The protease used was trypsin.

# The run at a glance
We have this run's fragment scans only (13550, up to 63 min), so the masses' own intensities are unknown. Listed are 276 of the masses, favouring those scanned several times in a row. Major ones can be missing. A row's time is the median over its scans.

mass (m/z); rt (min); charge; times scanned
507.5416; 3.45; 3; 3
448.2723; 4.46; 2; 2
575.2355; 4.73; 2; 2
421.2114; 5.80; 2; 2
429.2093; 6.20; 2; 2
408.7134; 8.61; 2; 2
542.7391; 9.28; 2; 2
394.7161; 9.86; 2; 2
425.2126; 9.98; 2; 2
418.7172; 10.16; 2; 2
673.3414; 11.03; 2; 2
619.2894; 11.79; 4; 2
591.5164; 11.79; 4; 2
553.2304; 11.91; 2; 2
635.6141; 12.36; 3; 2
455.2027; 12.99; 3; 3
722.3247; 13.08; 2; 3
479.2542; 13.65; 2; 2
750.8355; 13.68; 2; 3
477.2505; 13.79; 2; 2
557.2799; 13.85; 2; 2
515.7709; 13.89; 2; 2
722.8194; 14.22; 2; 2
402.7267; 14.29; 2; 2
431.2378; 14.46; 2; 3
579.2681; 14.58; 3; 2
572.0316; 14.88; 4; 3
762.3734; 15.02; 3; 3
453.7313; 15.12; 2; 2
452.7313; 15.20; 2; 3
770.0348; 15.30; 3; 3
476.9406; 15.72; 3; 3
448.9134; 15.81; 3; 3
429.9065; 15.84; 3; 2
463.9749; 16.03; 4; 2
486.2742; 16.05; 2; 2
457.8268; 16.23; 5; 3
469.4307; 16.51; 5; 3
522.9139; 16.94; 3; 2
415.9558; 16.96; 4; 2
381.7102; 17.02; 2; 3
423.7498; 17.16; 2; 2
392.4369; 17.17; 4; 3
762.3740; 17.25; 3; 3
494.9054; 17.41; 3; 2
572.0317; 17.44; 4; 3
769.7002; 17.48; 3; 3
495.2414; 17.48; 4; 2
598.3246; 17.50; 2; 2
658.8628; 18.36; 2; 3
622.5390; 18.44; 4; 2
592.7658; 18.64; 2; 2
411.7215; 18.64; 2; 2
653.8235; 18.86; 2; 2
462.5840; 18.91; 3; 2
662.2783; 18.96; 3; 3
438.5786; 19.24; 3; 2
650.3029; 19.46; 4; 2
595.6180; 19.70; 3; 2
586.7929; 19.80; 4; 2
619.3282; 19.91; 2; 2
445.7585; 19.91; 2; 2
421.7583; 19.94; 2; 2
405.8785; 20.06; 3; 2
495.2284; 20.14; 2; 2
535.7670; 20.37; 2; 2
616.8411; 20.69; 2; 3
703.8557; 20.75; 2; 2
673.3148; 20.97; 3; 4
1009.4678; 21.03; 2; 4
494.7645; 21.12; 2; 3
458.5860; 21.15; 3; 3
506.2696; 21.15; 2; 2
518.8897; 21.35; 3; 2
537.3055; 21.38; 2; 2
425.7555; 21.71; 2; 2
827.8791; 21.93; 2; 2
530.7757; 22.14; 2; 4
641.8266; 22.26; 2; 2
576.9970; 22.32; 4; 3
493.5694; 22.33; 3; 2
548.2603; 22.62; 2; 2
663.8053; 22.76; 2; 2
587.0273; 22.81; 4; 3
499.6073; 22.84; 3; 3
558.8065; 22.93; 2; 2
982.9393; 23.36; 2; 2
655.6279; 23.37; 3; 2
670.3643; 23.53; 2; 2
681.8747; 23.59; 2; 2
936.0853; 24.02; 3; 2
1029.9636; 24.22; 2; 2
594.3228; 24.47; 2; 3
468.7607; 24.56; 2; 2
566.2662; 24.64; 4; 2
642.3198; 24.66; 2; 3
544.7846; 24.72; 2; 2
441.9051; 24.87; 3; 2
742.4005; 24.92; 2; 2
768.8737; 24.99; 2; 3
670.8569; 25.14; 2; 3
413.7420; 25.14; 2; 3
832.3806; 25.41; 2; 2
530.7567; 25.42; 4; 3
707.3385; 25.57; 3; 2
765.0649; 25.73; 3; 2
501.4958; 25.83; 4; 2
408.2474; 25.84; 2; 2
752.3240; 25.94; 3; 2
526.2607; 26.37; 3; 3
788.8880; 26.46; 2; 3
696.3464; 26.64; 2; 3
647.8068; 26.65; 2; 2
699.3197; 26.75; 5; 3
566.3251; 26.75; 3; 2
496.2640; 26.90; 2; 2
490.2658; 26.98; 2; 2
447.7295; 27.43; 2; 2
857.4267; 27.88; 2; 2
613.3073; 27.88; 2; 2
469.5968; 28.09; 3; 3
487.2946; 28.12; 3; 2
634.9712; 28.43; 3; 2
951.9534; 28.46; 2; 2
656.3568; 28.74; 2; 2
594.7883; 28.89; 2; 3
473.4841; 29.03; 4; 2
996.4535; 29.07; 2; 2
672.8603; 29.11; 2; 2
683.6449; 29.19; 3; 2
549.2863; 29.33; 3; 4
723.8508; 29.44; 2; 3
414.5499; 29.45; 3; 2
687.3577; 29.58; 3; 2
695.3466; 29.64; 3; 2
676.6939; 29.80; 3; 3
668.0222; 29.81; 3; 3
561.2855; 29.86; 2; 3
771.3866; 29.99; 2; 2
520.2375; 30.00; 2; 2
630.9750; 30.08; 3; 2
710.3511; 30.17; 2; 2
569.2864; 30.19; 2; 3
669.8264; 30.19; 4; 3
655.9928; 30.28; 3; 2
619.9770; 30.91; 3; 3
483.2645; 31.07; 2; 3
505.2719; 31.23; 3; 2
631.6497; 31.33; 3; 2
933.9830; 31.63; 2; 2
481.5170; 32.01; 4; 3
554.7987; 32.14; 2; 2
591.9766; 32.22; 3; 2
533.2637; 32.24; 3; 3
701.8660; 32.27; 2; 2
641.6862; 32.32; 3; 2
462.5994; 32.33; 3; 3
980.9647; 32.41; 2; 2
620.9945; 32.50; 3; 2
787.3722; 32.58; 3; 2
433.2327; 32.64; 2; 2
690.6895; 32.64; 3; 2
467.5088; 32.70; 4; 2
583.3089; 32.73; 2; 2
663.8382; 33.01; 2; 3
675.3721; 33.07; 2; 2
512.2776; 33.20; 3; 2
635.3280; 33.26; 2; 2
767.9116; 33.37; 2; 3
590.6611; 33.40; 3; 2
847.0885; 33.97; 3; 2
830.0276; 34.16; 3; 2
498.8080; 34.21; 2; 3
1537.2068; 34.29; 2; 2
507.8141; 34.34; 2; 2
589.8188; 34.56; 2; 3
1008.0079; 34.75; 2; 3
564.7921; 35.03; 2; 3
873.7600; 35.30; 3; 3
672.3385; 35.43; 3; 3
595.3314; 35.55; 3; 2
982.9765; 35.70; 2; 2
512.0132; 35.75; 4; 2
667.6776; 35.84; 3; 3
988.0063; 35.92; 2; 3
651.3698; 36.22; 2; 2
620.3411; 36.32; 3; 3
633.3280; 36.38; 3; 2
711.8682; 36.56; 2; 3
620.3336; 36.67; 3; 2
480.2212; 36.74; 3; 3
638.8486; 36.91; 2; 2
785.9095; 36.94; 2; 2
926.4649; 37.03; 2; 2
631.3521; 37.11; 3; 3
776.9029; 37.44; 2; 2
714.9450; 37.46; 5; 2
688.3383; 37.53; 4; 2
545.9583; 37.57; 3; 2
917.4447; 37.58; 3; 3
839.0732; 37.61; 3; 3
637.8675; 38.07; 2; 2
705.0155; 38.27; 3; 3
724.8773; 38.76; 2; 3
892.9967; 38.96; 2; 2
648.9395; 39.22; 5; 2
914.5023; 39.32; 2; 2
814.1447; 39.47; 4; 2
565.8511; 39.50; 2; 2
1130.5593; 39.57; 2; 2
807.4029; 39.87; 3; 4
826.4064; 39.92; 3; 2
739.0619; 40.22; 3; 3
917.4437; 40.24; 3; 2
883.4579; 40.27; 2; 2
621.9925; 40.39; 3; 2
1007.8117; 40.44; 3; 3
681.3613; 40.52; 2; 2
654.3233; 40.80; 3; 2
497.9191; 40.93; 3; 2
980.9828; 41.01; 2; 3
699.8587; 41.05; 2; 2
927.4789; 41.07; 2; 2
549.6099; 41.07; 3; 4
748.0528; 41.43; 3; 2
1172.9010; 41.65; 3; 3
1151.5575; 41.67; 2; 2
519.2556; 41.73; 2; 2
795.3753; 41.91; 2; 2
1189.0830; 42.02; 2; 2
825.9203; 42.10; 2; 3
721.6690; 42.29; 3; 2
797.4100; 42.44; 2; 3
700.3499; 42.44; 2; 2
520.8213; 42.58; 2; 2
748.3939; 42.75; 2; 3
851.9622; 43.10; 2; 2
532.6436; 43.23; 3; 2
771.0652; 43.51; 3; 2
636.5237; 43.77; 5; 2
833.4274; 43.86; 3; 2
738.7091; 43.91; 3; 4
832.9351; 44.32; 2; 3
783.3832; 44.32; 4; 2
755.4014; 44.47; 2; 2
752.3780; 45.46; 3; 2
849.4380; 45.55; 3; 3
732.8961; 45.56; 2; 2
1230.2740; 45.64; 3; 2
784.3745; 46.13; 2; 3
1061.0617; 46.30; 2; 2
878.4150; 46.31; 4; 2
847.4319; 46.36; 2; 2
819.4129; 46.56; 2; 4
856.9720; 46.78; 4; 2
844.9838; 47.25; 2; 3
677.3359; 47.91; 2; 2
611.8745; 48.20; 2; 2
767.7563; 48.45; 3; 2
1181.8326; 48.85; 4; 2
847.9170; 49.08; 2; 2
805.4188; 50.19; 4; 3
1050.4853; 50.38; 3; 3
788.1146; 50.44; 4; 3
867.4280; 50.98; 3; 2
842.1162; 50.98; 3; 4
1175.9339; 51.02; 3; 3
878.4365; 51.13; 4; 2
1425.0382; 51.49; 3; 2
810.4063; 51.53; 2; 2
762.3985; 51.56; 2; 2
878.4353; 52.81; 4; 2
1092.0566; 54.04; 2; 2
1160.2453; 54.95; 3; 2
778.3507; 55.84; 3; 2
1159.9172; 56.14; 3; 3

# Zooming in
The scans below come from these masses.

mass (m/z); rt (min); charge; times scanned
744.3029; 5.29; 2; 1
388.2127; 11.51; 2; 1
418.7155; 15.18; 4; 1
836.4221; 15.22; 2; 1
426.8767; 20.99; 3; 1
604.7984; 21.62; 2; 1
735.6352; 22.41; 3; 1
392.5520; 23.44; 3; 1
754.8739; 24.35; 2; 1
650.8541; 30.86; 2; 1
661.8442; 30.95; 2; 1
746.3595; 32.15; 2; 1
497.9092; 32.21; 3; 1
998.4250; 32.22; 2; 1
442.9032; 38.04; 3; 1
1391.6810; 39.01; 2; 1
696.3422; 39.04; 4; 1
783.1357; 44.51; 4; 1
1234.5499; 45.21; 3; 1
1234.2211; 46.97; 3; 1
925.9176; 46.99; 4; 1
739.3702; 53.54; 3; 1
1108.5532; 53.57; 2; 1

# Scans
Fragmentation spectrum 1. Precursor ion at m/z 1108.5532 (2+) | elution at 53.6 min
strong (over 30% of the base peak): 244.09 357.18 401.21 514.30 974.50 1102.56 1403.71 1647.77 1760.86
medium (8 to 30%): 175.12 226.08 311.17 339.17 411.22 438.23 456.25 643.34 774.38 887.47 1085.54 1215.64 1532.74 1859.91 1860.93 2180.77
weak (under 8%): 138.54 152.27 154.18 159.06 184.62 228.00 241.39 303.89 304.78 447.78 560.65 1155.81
ID: ENIVLDEGMLQSLMELPER
Reliability: 0.99
Alternatives: n/a
Annotated peaks:
b2: 244.09
y3: 401.21
b3: 357.18
y14: 1647.77
y4: 514.30
y8: 974.50
y15: 1760.86
y12: 1403.71
y9: 1102.56
y10: 1215.64
y13: 1532.74
b4: 456.25
b3-H2O: 339.17
y5: 643.34
y1: 175.12
b2-H2O: 226.08
y6: 774.38
b4-H2O: 438.23
y16: 1859.91
y7: 887.47

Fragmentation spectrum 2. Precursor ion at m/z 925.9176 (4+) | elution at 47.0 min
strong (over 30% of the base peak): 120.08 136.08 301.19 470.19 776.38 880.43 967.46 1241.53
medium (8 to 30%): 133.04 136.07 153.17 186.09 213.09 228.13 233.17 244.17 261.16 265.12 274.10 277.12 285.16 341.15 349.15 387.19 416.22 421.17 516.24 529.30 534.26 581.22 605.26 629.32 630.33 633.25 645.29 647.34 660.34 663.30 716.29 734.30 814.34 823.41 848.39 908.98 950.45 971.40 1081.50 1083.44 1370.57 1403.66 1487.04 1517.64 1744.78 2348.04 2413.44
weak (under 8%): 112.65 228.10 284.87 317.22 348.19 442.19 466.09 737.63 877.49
ID: IFSDALEPDQEYTYGQVVQFEC(+57.02)NSGYMLDGPK
Reliability: 0.99
Alternatives: n/a
Annotated peaks:
imm. Y: 136.08
y3: 301.19
imm. F: 120.08
y8: 880.43
b7: 776.38
y11: 1241.53
y9: 967.46
internal-EPDQ: 470.19
y6: 660.34
b5: 534.26
y4: 416.22
internal-PDQ: 341.15
y13: 1517.64
a2: 233.17
y5: 529.30
internal-YGQ: 349.15
internal-SDA: 274.10
internal-QEY: 421.17
y12: 1370.57
y2: 244.17
y10: 1081.50
internal-GQ: 186.09
b2: 261.16
b6: 647.34
internal-SDAL: 387.19
b5-H2O: 516.24
internal-QV: 228.13
internal-PDQEYT: 734.30
internal-YT: 265.12
internal-GQV: 285.16
y7: 823.41
internal-PD: 213.09
internal-FE: 277.12
y14-H2O(2+): 814.34
y15: 1744.78
imm. C(cam): 133.04
internal-PDQEY: 633.25
b3: 348.19

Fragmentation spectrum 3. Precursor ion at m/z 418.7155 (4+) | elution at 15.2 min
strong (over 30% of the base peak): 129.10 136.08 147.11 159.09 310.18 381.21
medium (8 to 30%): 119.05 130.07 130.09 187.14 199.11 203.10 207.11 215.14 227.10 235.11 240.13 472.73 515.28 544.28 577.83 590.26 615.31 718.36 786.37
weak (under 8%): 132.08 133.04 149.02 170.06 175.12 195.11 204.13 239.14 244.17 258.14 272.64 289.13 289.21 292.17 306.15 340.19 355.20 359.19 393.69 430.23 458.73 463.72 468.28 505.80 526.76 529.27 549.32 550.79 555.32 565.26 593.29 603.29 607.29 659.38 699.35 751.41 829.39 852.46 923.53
ID: KETAC(+57.02)KPEIAYAYK
Reliability: 0.99
Alternatives: n/a
Annotated peaks:
imm. Y: 136.08
y1-H2O: 129.10
y1: 147.11
y2: 310.18
y3: 381.21
y4: 544.28
internal-AY-CO: 207.11
internal-PE: 227.10
internal-AY: 235.11
y1-NH3: 130.09
b8(2+): 472.73
y5: 615.31
b6: 718.36
b5: 590.26
b2-H2O: 240.13
internal-PE-CO: 199.11
b8-H2O(2+): 463.72
b3: 359.19
y2-H2O: 292.17
b2: 258.14
imm. C(cam): 133.04
b9(2+): 529.27
internal-PEI: 340.19
internal-AYA: 306.15
b4: 430.23
y12-NH3(2+): 699.35
internal-C(+57.02)K: 289.13
internal-KPEI: 468.28
internal-KPE: 355.20
y4(2+): 272.64

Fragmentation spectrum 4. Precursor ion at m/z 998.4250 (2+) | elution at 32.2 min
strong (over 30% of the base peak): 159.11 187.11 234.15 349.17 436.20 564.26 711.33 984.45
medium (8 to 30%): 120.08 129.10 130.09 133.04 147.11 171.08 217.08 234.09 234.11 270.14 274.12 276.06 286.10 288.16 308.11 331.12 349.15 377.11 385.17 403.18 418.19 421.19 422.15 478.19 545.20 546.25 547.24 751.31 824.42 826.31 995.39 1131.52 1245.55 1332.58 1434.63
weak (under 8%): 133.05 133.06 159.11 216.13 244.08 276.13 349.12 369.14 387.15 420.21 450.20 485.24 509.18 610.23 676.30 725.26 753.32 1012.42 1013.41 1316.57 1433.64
ID: SVTDC(+57.02)TSNFC(+57.02)LFQSN(+0.98)SK
Reliability: 0.99
Alternatives: n/a
Annotated peaks:
y2: 234.15
a2: 159.11
b2: 187.11
y4: 436.20
y6: 711.33
y5: 564.26
y8: 984.45
y3: 349.17
imm. C(cam): 133.04
y11: 1332.58
y9: 1131.52
y7: 824.42
y5-H2O: 546.25
internal-TDC(+57.02): 377.11
y1: 147.11
internal-TD: 217.08
y4-H2O: 418.19
y10: 1245.55
y1-H2O: 129.10
y5-NH3: 547.24
internal-FC(+57.02)L: 421.19
internal-DC(+57.02): 276.06
b3-H2O: 270.14
b4: 403.18
internal-FQSN(+0.98): 478.19
internal-QSN(+0.98): 331.12
b4-H2O: 385.17
internal-C(+57.02)L: 274.12
y1-NH3: 130.09
internal-SNF: 349.15
internal-NFC(+57.02): 422.15
imm. F: 120.08
b3: 288.16
b5-H2O: 545.20
internal-FC(+57.02): 308.11
b9-NH3: 995.39
internal-FQ: 276.13
y2-H2O: 216.13
y12: 1433.64
internal-SNFC(+57.02): 509.18
internal-C(+57.02)TS: 349.12
internal-TSNF: 450.20

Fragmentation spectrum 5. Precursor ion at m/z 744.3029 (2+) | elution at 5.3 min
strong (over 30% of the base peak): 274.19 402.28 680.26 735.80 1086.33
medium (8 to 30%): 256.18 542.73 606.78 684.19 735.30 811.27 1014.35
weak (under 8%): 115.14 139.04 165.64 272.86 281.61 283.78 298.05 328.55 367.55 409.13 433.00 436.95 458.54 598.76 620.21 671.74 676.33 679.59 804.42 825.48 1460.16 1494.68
ID: not identified

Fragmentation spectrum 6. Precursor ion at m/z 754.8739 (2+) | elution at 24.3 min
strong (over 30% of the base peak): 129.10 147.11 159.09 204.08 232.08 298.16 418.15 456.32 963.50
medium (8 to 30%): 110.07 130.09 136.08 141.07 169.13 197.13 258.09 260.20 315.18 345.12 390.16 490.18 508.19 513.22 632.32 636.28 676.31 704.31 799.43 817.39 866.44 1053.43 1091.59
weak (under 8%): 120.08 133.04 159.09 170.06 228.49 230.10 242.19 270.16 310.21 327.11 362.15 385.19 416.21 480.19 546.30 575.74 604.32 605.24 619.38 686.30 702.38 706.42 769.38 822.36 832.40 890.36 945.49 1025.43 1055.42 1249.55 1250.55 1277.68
ID: C(+57.02)AWKPC(+57.02)SYPVIK
Reliability: 0.99
Alternatives: n/a
Annotated peaks:
b2: 232.08
y8: 963.50
imm. W: 159.09
y1-H2O: 129.10
a2: 204.08
y4: 456.32
b3: 418.15
y1: 147.11
y2: 260.20
internal-WK: 315.18
internal-PV: 197.13
b8: 1053.43
y9: 1091.59
y1-NH3: 130.09
imm. Y: 136.08
internal-PC(+57.02)SY: 508.19
internal-PC(+57.02)SYPV: 704.31
internal-PV-CO: 169.13
internal-PC(+57.02)S: 345.12
internal-PC(+57.02): 258.09
a3: 390.16
y7: 866.44
y6: 706.42
b7: 890.36
internal-PVI: 310.21
a1: 133.04
y8-H2O: 945.49
y9(2+): 546.30
b9(2+): 575.74
b10 M+1: 1250.55
b10: 1249.55
internal-PC(+57.02)SYP: 605.24
y10: 1277.68
y5: 619.38
internal-PC(+57.02)S-H2O: 327.11
a8: 1025.43
internal-PC(+57.02)-CO: 230.10
y2-H2O: 242.19

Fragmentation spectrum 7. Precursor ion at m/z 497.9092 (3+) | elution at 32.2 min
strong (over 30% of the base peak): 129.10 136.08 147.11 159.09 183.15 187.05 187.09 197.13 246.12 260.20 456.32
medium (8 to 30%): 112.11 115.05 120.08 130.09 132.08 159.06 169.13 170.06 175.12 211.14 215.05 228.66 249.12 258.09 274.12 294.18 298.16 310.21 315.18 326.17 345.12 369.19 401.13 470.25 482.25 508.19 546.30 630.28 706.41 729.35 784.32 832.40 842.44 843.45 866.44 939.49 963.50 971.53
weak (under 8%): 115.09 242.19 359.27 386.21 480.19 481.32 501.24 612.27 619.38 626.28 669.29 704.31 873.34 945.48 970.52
Compared with scan 6, this peptide measures about 17.03 Da lighter. The peaks in common include scan 6's y1, y2, y4, y5, y6, y7, y8 and y9(2+). Shifted by that mass: that scan's b2 to 215.05, b3 to 401.13, b7 to 873.34.
ID: C(+39.99)AWKPC(+57.02)SYPVIK
Reliability: 0.75
Alternatives: n/a
Annotated peaks:
imm. W: 159.09
y1-H2O: 129.10
a2: 187.05
imm. Y: 136.08
y4: 456.32
y2: 260.20
internal-PV: 197.13
y1: 147.11
y8: 963.50
y1-NH3: 130.09
internal-PV-CO: 169.13
y7: 866.44
y8(2+): 482.25
y9(2+): 546.30
internal-PC(+57.02): 258.09
b2: 215.05
y4(2+): 228.66
y6: 706.41
internal-PC(+57.02)S: 345.12
b3: 401.13
internal-PVI: 310.21
internal-PC(+57.02)SY: 508.19
internal-WK: 315.18
b5: 626.28
b7: 873.34
y3: 359.27
y2-H2O: 242.19
y5: 619.38
y8-H2O: 945.48
internal-PC(+57.02)SYPV: 704.31

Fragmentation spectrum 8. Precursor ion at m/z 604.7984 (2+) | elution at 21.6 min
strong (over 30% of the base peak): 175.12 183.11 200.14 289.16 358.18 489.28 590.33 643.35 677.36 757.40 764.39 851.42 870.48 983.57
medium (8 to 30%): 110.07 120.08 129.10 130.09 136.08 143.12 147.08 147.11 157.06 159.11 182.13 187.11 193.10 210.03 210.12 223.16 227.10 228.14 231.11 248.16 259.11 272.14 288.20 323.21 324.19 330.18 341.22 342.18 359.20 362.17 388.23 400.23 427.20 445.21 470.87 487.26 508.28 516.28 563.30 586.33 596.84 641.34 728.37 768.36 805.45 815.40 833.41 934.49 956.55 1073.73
ID: (-17.03)-QFVSSSTTVNR
Reliability: 0.99
Alternatives: n/a
Annotated peaks:
y8: 851.42
y6: 677.36
y7: 764.39
y1: 175.12
b3: 358.18
y5: 590.33
y4: 489.28
y2: 289.16
a2: 231.11
b4-H2O: 427.20
imm. F: 120.08
b4: 445.21
y3: 388.23
y2-NH3: 272.14
a3: 330.18
y8-H2O: 833.41
b2: 259.11

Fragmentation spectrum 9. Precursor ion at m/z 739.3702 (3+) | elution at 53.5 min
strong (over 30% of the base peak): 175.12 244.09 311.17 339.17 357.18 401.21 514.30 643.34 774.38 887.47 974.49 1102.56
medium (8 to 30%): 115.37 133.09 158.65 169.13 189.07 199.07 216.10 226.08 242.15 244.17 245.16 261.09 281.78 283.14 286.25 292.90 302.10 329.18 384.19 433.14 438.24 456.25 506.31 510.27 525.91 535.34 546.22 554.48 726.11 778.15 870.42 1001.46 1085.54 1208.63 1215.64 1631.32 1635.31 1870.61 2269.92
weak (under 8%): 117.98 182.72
Same neutral mass as scan 1, in a different charge state and at about the same time. The peaks in common include scan 1's y3, y4, y5, y6, y7, y8, y9 and y10.
ID: ENIVLDEGMLQSLMELPER
Reliability: 0.99
Alternatives: n/a
Annotated peaks:
y6: 774.38
y4: 514.30
y3: 401.21
y8: 974.49
y5: 643.34
b2: 244.09
y1: 175.12
y9: 1102.56
b3-H2O: 339.17
b3: 357.18
y7: 887.47
y3-NH3: 384.19
b4-H2O: 438.24
b2-H2O: 226.08
y9-NH3: 1085.54
y10: 1215.64
a3: 329.18
b8: 870.42
internal-GM: 189.07
internal-DEGM: 433.14
b4: 456.25
a2: 216.10
internal-ME: 261.09
b9: 1001.46
internal-DEG: 302.10
internal-LQ: 242.15

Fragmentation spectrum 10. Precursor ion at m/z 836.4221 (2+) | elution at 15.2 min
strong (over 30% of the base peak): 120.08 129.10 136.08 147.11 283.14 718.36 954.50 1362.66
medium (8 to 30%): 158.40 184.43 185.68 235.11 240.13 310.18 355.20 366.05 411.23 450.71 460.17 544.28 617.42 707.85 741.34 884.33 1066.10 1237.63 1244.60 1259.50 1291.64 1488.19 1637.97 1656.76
Same neutral mass as scan 3, in a different charge state and at about the same time. Shared peaks include scan 3's b6, y1, y2 and y4.
ID: KETAC(+57.02)KPEIAYAYK
Reliability: 0.90
Alternatives: n/a
Annotated peaks:
y1-H2O: 129.10
imm. Y: 136.08
y8: 954.50
y1: 147.11
b6: 718.36
b12: 1362.66
b2-H2O: 240.13
y12(2+): 707.85
b11: 1291.64
y4: 544.28
y2: 310.18
internal-PEIA: 411.23
internal-KPE: 355.20

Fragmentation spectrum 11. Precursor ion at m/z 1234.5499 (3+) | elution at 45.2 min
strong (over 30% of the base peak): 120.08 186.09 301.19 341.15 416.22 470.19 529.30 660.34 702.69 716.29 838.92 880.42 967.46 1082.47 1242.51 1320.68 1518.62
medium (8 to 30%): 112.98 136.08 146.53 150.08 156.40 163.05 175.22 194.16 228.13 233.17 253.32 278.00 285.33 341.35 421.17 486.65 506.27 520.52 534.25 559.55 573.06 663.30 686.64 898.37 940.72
Compared with scan 2, this peptide measures about 0.99 Da heavier. Recurring here: scan 2's b5, y3, y4, y5, y6, y8 and y9. Moved by the same mass: that scan's y10 to 1082.47, y11 to 1242.51, y13 to 1518.62.
ID: IFSDALEPDQEYTYGQVVQFEC(+57.02)N(+0.98)SGYMLDGPK
Reliability: 0.90
Alternatives: n/a
Annotated peaks:
y9: 967.46
y3: 301.19
y6: 660.34
y11: 1242.51
y8: 880.42
internal-GQ: 186.09
internal-EPDQ: 470.19
internal-PDQ: 341.15
y4: 416.22
y10: 1082.47
y13: 1518.62
imm. F: 120.08
y5: 529.30
b5: 534.25
imm. Y: 136.08
a5: 506.27
internal-QEY: 421.17
a2: 233.17
internal-QV: 228.13

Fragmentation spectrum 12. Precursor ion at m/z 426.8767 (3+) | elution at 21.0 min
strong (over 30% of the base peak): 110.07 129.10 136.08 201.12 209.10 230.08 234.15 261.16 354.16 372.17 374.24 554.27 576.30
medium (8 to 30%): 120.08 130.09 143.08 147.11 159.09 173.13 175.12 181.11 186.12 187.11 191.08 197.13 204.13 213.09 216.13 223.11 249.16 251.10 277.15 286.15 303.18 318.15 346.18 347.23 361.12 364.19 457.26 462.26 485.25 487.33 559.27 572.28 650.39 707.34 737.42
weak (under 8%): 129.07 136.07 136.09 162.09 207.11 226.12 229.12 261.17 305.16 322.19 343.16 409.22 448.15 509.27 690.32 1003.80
ID: HAYLSMNDISK
Reliability: 0.99
Alternatives: n/a
Annotated peaks:
b2: 209.10
b3: 372.17
y2: 234.15
imm. Y: 136.08
b3-H2O: 354.16
y1-H2O: 129.10
imm. H: 110.07
y5: 576.30
internal-ND: 230.08
b5-H2O: 554.27
internal-LS: 201.12
y1: 147.11
internal-YLS: 364.19
b4: 485.25
a2: 181.11
internal-LS-CO: 173.13
y2-H2O: 216.13
y1-NH3: 130.09
y3: 347.23
internal-MND: 361.12
b5: 572.28
y4: 462.26
internal-YLS-H2O: 346.18
y6: 707.34
y5-NH3: 559.27
internal-YL-CO: 249.16
a4: 457.26
internal-YL: 277.15
internal-SMND: 448.15
b6-H2O(2+): 343.16
internal-DI: 229.12
y6-NH3: 690.32

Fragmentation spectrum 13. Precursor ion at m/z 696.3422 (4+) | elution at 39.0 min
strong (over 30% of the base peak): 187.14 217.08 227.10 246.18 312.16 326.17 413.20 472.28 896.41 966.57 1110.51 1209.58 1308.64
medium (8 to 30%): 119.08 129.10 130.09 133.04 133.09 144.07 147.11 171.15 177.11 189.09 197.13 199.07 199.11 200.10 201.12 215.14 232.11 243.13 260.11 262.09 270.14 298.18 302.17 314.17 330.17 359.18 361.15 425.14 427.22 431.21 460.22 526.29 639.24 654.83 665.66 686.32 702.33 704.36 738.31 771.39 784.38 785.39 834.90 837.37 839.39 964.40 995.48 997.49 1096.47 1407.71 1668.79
ID: DTLTISGTPEVTC(+57.02)VVVDVGHDDPEVK
Reliability: 0.99
Alternatives: n/a
Annotated peaks:
y4: 472.28
internal-PE: 227.10
b4-H2O: 413.20
b3-H2O: 312.16
b2: 217.08
y2: 246.18
internal-TL-CO: 187.14
internal-PEV: 326.17
y11: 1209.58
y10: 1110.51
y8: 896.41
y12: 1308.64
internal-VVD: 314.17
internal-TC(+57.02): 262.09
a2: 189.09
internal-TL: 215.14
internal-TP: 199.11
internal-VTC(+57.02): 361.15
b2-H2O: 199.07
internal-C(+57.02)V-CO: 232.11
y1: 147.11
b4: 431.21
b5-H2O: 526.29
y1-H2O: 129.10
y9: 995.48
y12(2+): 654.83
y15(2+): 834.90
internal-C(+57.02)V: 260.11
y13(2+): 704.36
y18(2+): 997.49
internal-PEVTC(+57.02)V: 686.32
internal-IS: 201.12
b3: 330.17
b8-H2O: 771.39
internal-VTC(+57.02)V: 460.22
internal-TPEV: 427.22
y7: 839.39
internal-TL-H2O: 197.13
imm. C(cam): 133.04
y13: 1407.71
internal-GHDD: 425.14
y6: 702.33
y14(2+): 784.38
y1-NH3: 130.09
internal-C(+57.02)VV: 359.18
y15: 1668.79
a3: 302.17

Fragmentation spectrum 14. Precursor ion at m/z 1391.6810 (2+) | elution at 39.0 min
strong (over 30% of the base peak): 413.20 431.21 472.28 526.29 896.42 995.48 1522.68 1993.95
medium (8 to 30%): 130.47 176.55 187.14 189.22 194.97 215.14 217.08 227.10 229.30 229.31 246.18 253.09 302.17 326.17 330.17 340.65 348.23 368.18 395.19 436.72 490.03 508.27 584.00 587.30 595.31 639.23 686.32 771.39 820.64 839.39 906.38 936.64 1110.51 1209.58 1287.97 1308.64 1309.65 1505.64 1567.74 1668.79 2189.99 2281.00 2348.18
The same neutral mass as scan 13, in a different charge state and at about the same time. The peaks in common include scan 13's y4, y7, y8, y9, y10, y11, y12 and y15.
ID: DTLTISGTPEVTC(+57.02)VVVDVGHDDPEVK
Reliability: 0.99
Alternatives: n/a
Annotated peaks:
b4-H2O: 413.20
y4: 472.28
b4: 431.21
y9: 995.48
b5-H2O: 526.29
y8: 896.42
y18: 1993.95
y10: 1110.51
y12 M+1: 1309.65
y12: 1308.64
internal-PE: 227.10
y11: 1209.58
y15: 1668.79
internal-PEV: 326.17
internal-TL-CO: 187.14
y14: 1567.74
internal-TL: 215.14
y7: 839.39
b8-H2O: 771.39
b2: 217.08
internal-PEVTC(+57.02)V: 686.32
y2: 246.18
y5: 587.30
b3: 330.17
a3: 302.17
internal-HD: 253.09

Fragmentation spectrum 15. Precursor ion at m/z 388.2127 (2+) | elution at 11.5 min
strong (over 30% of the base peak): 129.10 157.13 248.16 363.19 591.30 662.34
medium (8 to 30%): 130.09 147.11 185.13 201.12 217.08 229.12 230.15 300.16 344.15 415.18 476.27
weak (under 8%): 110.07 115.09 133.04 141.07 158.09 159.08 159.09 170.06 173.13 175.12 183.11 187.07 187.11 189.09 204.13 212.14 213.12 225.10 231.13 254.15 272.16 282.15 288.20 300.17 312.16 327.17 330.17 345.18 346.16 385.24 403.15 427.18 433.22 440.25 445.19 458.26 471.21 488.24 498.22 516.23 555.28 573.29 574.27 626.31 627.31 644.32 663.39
ID: LADLDTK
Reliability: 0.99
Alternatives: n/a
Annotated peaks:
y2: 248.16
y6: 662.34
a2: 157.13
y5: 591.30
y1-H2O: 129.10
y3: 363.19
y4: 476.27
b2: 185.13
y1: 147.11
internal-DL-CO: 201.12
internal-DL: 229.12
internal-DLD: 344.15
b3: 300.16
y2-H2O: 230.15
y1-NH3: 130.09
internal-ADLD: 415.18
internal-DT: 217.08
y3-H2O: 345.18
y6-H2O: 644.32
internal-DLDT: 445.19
y5-H2O: 573.29
y4-H2O: 458.26
internal-AD: 187.07
internal-LDT: 330.17
y2-NH3: 231.13
a3: 272.16
internal-DT-CO: 189.09
internal-AD-CO: 159.08
internal-LDT-H2O: 312.16
y5-NH3: 574.27
b3-H2O: 282.15
y3-NH3: 346.16

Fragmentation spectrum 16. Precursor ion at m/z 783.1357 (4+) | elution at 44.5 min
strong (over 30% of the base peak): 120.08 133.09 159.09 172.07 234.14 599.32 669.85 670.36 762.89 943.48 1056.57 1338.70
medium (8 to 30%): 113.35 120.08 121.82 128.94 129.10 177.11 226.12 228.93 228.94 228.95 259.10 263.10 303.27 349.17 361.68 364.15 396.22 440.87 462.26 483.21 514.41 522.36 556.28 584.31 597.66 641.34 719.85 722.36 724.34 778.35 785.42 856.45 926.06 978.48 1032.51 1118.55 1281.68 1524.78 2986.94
ID: GNSPASEGLLTFDASSAWGPQISASVHLDSK
Reliability: 0.90
Alternatives: n/a
Annotated peaks:
y9: 943.48
imm. F: 120.08
imm. W: 159.09
y13: 1338.70
y10: 1056.57
y13(2+) M+1: 670.36
y13(2+): 669.85
y14(2+): 762.89
y2: 234.14
y5: 599.32
b2: 172.07
internal-PQ: 226.12
y12: 1281.68
y8: 856.45
y12(2+): 641.34
y4: 462.26
y7: 785.42
internal-GPQI: 396.22
y11-NH3(2+): 584.31
y3: 349.17
y14: 1524.78
y1-H2O: 129.10
b3: 259.10
internal-TFD: 364.15
internal-FD: 263.10
y19(2+): 978.48

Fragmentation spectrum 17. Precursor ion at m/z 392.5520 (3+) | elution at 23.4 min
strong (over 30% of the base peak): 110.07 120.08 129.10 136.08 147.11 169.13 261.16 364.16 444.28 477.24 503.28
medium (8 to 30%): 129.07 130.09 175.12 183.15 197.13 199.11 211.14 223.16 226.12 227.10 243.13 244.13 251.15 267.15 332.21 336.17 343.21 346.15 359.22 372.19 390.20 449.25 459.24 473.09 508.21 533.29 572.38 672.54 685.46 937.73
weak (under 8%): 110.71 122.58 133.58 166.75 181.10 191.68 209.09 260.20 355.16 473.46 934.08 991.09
ID: (+26.02)-EAHLPVIENK
Reliability: 0.85
Alternatives: n/a
Annotated peaks:
b3: 364.16
y1-H2O: 129.10
imm. H: 110.07
y2: 261.16
b4: 477.24
y4: 503.28
internal-PV-CO: 169.13
y1: 147.11
internal-LP-CO: 183.15
y3-H2O: 372.19
b3-H2O: 346.15
a3: 336.17
internal-PV: 197.13
y1-NH3: 130.09
y2-NH3: 244.13
y3: 390.20
b4-H2O: 459.24
internal-LP: 211.14
internal-IE: 243.13
internal-HL-CO: 223.16
a2: 199.11
b2: 227.10
b8-H2O(2+): 449.25
internal-HL: 251.15
b2-H2O: 209.09

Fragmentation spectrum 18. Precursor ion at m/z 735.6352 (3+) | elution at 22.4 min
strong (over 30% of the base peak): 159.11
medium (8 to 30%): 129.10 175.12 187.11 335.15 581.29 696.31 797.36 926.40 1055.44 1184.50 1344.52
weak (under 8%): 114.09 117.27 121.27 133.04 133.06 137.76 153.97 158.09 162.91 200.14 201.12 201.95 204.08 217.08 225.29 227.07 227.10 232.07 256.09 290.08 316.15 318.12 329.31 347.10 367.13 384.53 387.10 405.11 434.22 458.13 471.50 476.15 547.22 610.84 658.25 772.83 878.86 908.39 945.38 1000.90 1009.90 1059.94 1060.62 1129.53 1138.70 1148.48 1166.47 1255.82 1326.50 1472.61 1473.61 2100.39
ID: SVEDC(+57.02)AAKC(+57.02)EEETDFVC(+57.02)R
Reliability: 0.99
Alternatives: n/a
Annotated peaks:
a2: 159.11
b2: 187.11
y4: 581.29
y6: 797.36
y10: 1344.52
y1: 175.12
y7: 926.40
y2: 335.15
y5: 696.31
y8: 1055.44
y9: 1184.50
internal-EDC(+57.02)-H2O: 387.10
y2-NH3: 318.12
y11 M+1: 1473.61
y16(2+): 1009.90
imm. C(cam): 133.04
y3: 434.22
y11: 1472.61
b3: 316.15
y15(2+): 945.38
internal-DC(+57.02)A: 347.10
internal-C(+57.02)A: 232.07
y9-H2O: 1166.47
internal-C(+57.02)E: 290.08
internal-EDC(+57.02)A: 476.15
internal-AK: 200.14
y14-H2O(2+): 878.86
internal-C(+57.02)A-CO: 204.08
y10-H2O: 1326.50
y16-H2O(2+): 1000.90
y7-H2O: 908.39
internal-TD: 217.08
internal-KC(+57.02)EE: 547.22
internal-EDC(+57.02): 405.11
y1-NH3: 158.09

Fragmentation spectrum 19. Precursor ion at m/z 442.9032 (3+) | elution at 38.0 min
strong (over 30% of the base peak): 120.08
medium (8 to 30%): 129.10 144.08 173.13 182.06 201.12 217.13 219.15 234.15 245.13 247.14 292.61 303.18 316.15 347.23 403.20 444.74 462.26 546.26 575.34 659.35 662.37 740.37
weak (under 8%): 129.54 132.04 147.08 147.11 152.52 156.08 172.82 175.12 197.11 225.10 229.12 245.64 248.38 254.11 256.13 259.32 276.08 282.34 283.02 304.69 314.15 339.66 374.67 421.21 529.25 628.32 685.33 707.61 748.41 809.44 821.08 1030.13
ID: FVSSPFSLDLSK
Reliability: 0.99
Alternatives: n/a
Annotated peaks:
imm. F: 120.08
y2: 234.15
y6: 662.37
y4: 462.26
a2: 219.15
internal-SLD: 316.15
internal-SL: 201.12
b2: 247.14
internal-SL-CO: 173.13
internal-PF-CO: 217.13
y5: 575.34
y3: 347.23
y1-H2O: 129.10
y8-H2O(2+): 444.74
internal-PF: 245.13
b4-H2O: 403.20
y7: 809.44
b4: 421.21
y1: 147.11
internal-LD: 229.12

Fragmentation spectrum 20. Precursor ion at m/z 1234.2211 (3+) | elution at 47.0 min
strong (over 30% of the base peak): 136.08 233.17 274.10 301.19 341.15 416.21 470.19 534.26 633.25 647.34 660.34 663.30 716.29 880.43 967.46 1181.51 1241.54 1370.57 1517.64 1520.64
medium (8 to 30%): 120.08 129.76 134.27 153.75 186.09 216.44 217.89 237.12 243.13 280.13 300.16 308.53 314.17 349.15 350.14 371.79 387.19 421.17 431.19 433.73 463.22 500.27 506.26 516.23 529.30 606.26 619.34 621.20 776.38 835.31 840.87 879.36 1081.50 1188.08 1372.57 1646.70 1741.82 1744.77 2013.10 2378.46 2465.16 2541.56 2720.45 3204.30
The same neutral mass as scan 2, in a different charge state and at about the same time. Shared peaks include scan 2's y6, y8, y9, y10, y11, y12, y13 and y15.
ID: IFSDALEPDQEYTYGQVVQFEC(+57.02)NSGYMLDGPK
Reliability: 0.90
Alternatives: n/a
Annotated peaks:
y3: 301.19
y6: 660.34
internal-PDQ: 341.15
imm. Y: 136.08
y13: 1517.64
y4: 416.21
internal-PDQEY: 633.25
internal-EPDQ: 470.19
b5: 534.26
y11: 1241.54
y8: 880.43
b6: 647.34
y9: 967.46
internal-SDA: 274.10
y12: 1370.57
a2: 233.17
internal-QEY: 421.17
y5: 529.30
b7: 776.38
internal-SDAL: 387.19
internal-YGQ: 349.15
y10: 1081.50
internal-GQ: 186.09
y15: 1744.77
imm. F: 120.08
a5: 506.26
internal-FSD: 350.14
a6: 619.34
internal-LE: 243.13
b4: 463.22
internal-ALE: 314.17
internal-DAL: 300.16

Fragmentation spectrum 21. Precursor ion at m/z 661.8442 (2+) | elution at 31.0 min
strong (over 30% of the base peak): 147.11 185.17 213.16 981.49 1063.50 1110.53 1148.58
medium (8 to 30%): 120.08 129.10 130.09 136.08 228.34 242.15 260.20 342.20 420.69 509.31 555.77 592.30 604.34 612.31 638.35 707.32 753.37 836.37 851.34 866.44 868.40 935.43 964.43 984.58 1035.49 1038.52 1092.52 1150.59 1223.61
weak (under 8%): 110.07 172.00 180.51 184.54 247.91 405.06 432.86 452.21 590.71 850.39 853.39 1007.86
ID: VLELDDEVQIK, carrying a sodium ion in place of a proton (+21.982 Da) at an undetermined site
Reliability: 0.90
Alternatives: n/a
Annotated peaks:
a2: 185.17
y9: 1110.53
b2: 213.16
b9: 1063.50
y8: 981.49
y1: 147.11
y9-H2O: 1092.52
y1-NH3: 130.09
y1-H2O: 129.10
y10(2+): 612.31
y2: 260.20
y7: 868.40
b8: 935.43
a9: 1035.49
y10: 1223.61
b7: 836.37
y6: 753.37
y9(2+): 555.77
internal-QI: 242.15
y5: 638.35
b3: 342.20
y7-H2O: 850.39

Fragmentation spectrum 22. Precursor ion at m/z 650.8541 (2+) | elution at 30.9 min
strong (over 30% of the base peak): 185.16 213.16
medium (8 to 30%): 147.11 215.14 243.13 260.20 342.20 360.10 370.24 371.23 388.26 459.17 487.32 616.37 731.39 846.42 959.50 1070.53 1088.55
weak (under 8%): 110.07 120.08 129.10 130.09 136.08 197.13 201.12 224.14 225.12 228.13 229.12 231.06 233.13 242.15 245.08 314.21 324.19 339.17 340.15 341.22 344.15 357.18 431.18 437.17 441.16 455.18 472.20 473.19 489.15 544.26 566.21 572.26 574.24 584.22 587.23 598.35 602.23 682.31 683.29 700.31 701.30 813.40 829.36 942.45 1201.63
Compared with scan 21, the neutral mass is about 21.98 Da lighter. Shared peaks include that scan's b2, b3, y1 and y2. Shifted by that mass: scan 21's y5 to 616.37, y6 to 731.39, y7 to 846.42, y8 to 959.50, y9 to 1088.55.
ID: VLELDDEVQIK
Reliability: 0.99
Alternatives: n/a
Annotated peaks:
a2: 185.16
b2: 213.16
y9: 1088.55
y7: 846.42
y8: 959.50
internal-LE-CO: 215.14
internal-LE: 243.13
b3: 342.20
y6: 731.39
internal-DDE: 360.10
y4: 487.32
y3: 388.26
y3-NH3: 371.23
y3-H2O: 370.24
y5: 616.37
internal-DDEV: 459.17
y1: 147.11
y2: 260.20
y9-H2O: 1070.53
internal-ELDD: 473.19
internal-LDD: 344.15
internal-VQ: 228.13
internal-DE: 245.08
internal-LE-H2O: 225.12
y10: 1201.63
y1-NH3: 130.09
y1-H2O: 129.10
internal-EVQ: 357.18
internal-LD: 229.12
internal-QI: 242.15
internal-DEVQ: 472.20
internal-DD: 231.06
y5-H2O: 598.35
internal-EVQ-H2O: 339.17
a3: 314.21
internal-VQI: 341.22
b3-H2O: 324.19
internal-LD-CO: 201.12

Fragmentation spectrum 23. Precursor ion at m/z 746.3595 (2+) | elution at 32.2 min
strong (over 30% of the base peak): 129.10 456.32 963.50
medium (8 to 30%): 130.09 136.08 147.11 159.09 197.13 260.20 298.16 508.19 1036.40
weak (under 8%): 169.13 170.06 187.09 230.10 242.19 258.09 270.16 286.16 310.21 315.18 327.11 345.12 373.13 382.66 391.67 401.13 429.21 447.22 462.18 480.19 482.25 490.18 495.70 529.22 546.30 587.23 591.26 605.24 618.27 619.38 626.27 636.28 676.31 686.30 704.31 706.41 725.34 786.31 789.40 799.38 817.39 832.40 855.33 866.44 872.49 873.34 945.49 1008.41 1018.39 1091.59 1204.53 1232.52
Against scan 6, the neutral mass is about 17.03 Da lighter. Recurring here: scan 6's y2, y4, y5, y6, y7, y8, y9 and y9(2+). Moved by the same mass: scan 6's b3 to 401.13, b7 to 873.34, b8 to 1036.40, b10 to 1232.52.
ID: C(+39.99)AWKPC(+57.02)SYPVIK
Reliability: 0.70
Alternatives: n/a
Annotated peaks:
y1-H2O: 129.10
y8: 963.50
y4: 456.32
imm. W: 159.09
y2: 260.20
y1: 147.11
internal-PC(+57.02)SY: 508.19
b8: 1036.40
imm. Y: 136.08
y1-NH3: 130.09
internal-PV: 197.13
internal-PC(+57.02)SYPV: 704.31
b7: 873.34
internal-PC(+57.02): 258.09
internal-PC(+57.02)S: 345.12
b10: 1232.52
internal-PV-CO: 169.13
internal-WK: 315.18
y7: 866.44
y9(2+): 546.30
y5: 619.38
y6: 706.41
b7-H2O: 855.33
internal-PVI: 310.21
b3: 401.13
internal-PC(+57.02)SYP: 605.24
y2-H2O: 242.19
b5: 626.27
y8(2+): 482.25
a10: 1204.53
b4: 529.22
b8-H2O: 1018.39
internal-PC(+57.02)S-H2O: 327.11
y8-H2O: 945.49
b6: 786.31
y9: 1091.59
internal-PC(+57.02)-CO: 230.10
a8: 1008.41
a3: 373.13
internal-SYPV: 447.22

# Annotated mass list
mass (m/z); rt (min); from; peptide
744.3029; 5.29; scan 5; unassigned
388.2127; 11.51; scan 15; LADLDTK
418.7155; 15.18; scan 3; KETAC(+57.02)KPEIAYAYK
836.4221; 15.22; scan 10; KETAC(+57.02)KPEIAYAYK
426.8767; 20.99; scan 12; HAYLSMNDISK
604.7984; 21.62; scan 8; (-17.03)-QFVSSSTTVNR
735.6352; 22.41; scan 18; SVEDC(+57.02)AAKC(+57.02)EEETDFVC(+57.02)R
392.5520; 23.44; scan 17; (+26.02)-EAHLPVIENK
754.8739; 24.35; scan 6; C(+57.02)AWKPC(+57.02)SYPVIK
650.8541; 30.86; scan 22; VLELDDEVQIK
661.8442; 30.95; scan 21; VLELDDEVQIK plus a sodium ion in place of a proton (+21.982 Da), site not determined
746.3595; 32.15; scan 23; C(+39.99)AWKPC(+57.02)SYPVIK (uncertain)
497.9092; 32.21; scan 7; C(+39.99)AWKPC(+57.02)SYPVIK (uncertain)
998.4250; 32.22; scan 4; SVTDC(+57.02)TSNFC(+57.02)LFQSN(+0.98)SK
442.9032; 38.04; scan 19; FVSSPFSLDLSK
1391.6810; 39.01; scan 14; DTLTISGTPEVTC(+57.02)VVVDVGHDDPEVK
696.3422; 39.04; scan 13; DTLTISGTPEVTC(+57.02)VVVDVGHDDPEVK
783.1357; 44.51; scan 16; GNSPASEGLLTFDASSAWGPQISASVHLDSK
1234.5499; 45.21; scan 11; IFSDALEPDQEYTYGQVVQFEC(+57.02)N(+0.98)SGYMLDGPK
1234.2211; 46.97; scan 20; IFSDALEPDQEYTYGQVVQFEC(+57.02)NSGYMLDGPK
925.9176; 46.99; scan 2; IFSDALEPDQEYTYGQVVQFEC(+57.02)NSGYMLDGPK
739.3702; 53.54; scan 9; ENIVLDEGMLQSLMELPER
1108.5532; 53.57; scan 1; ENIVLDEGMLQSLMELPER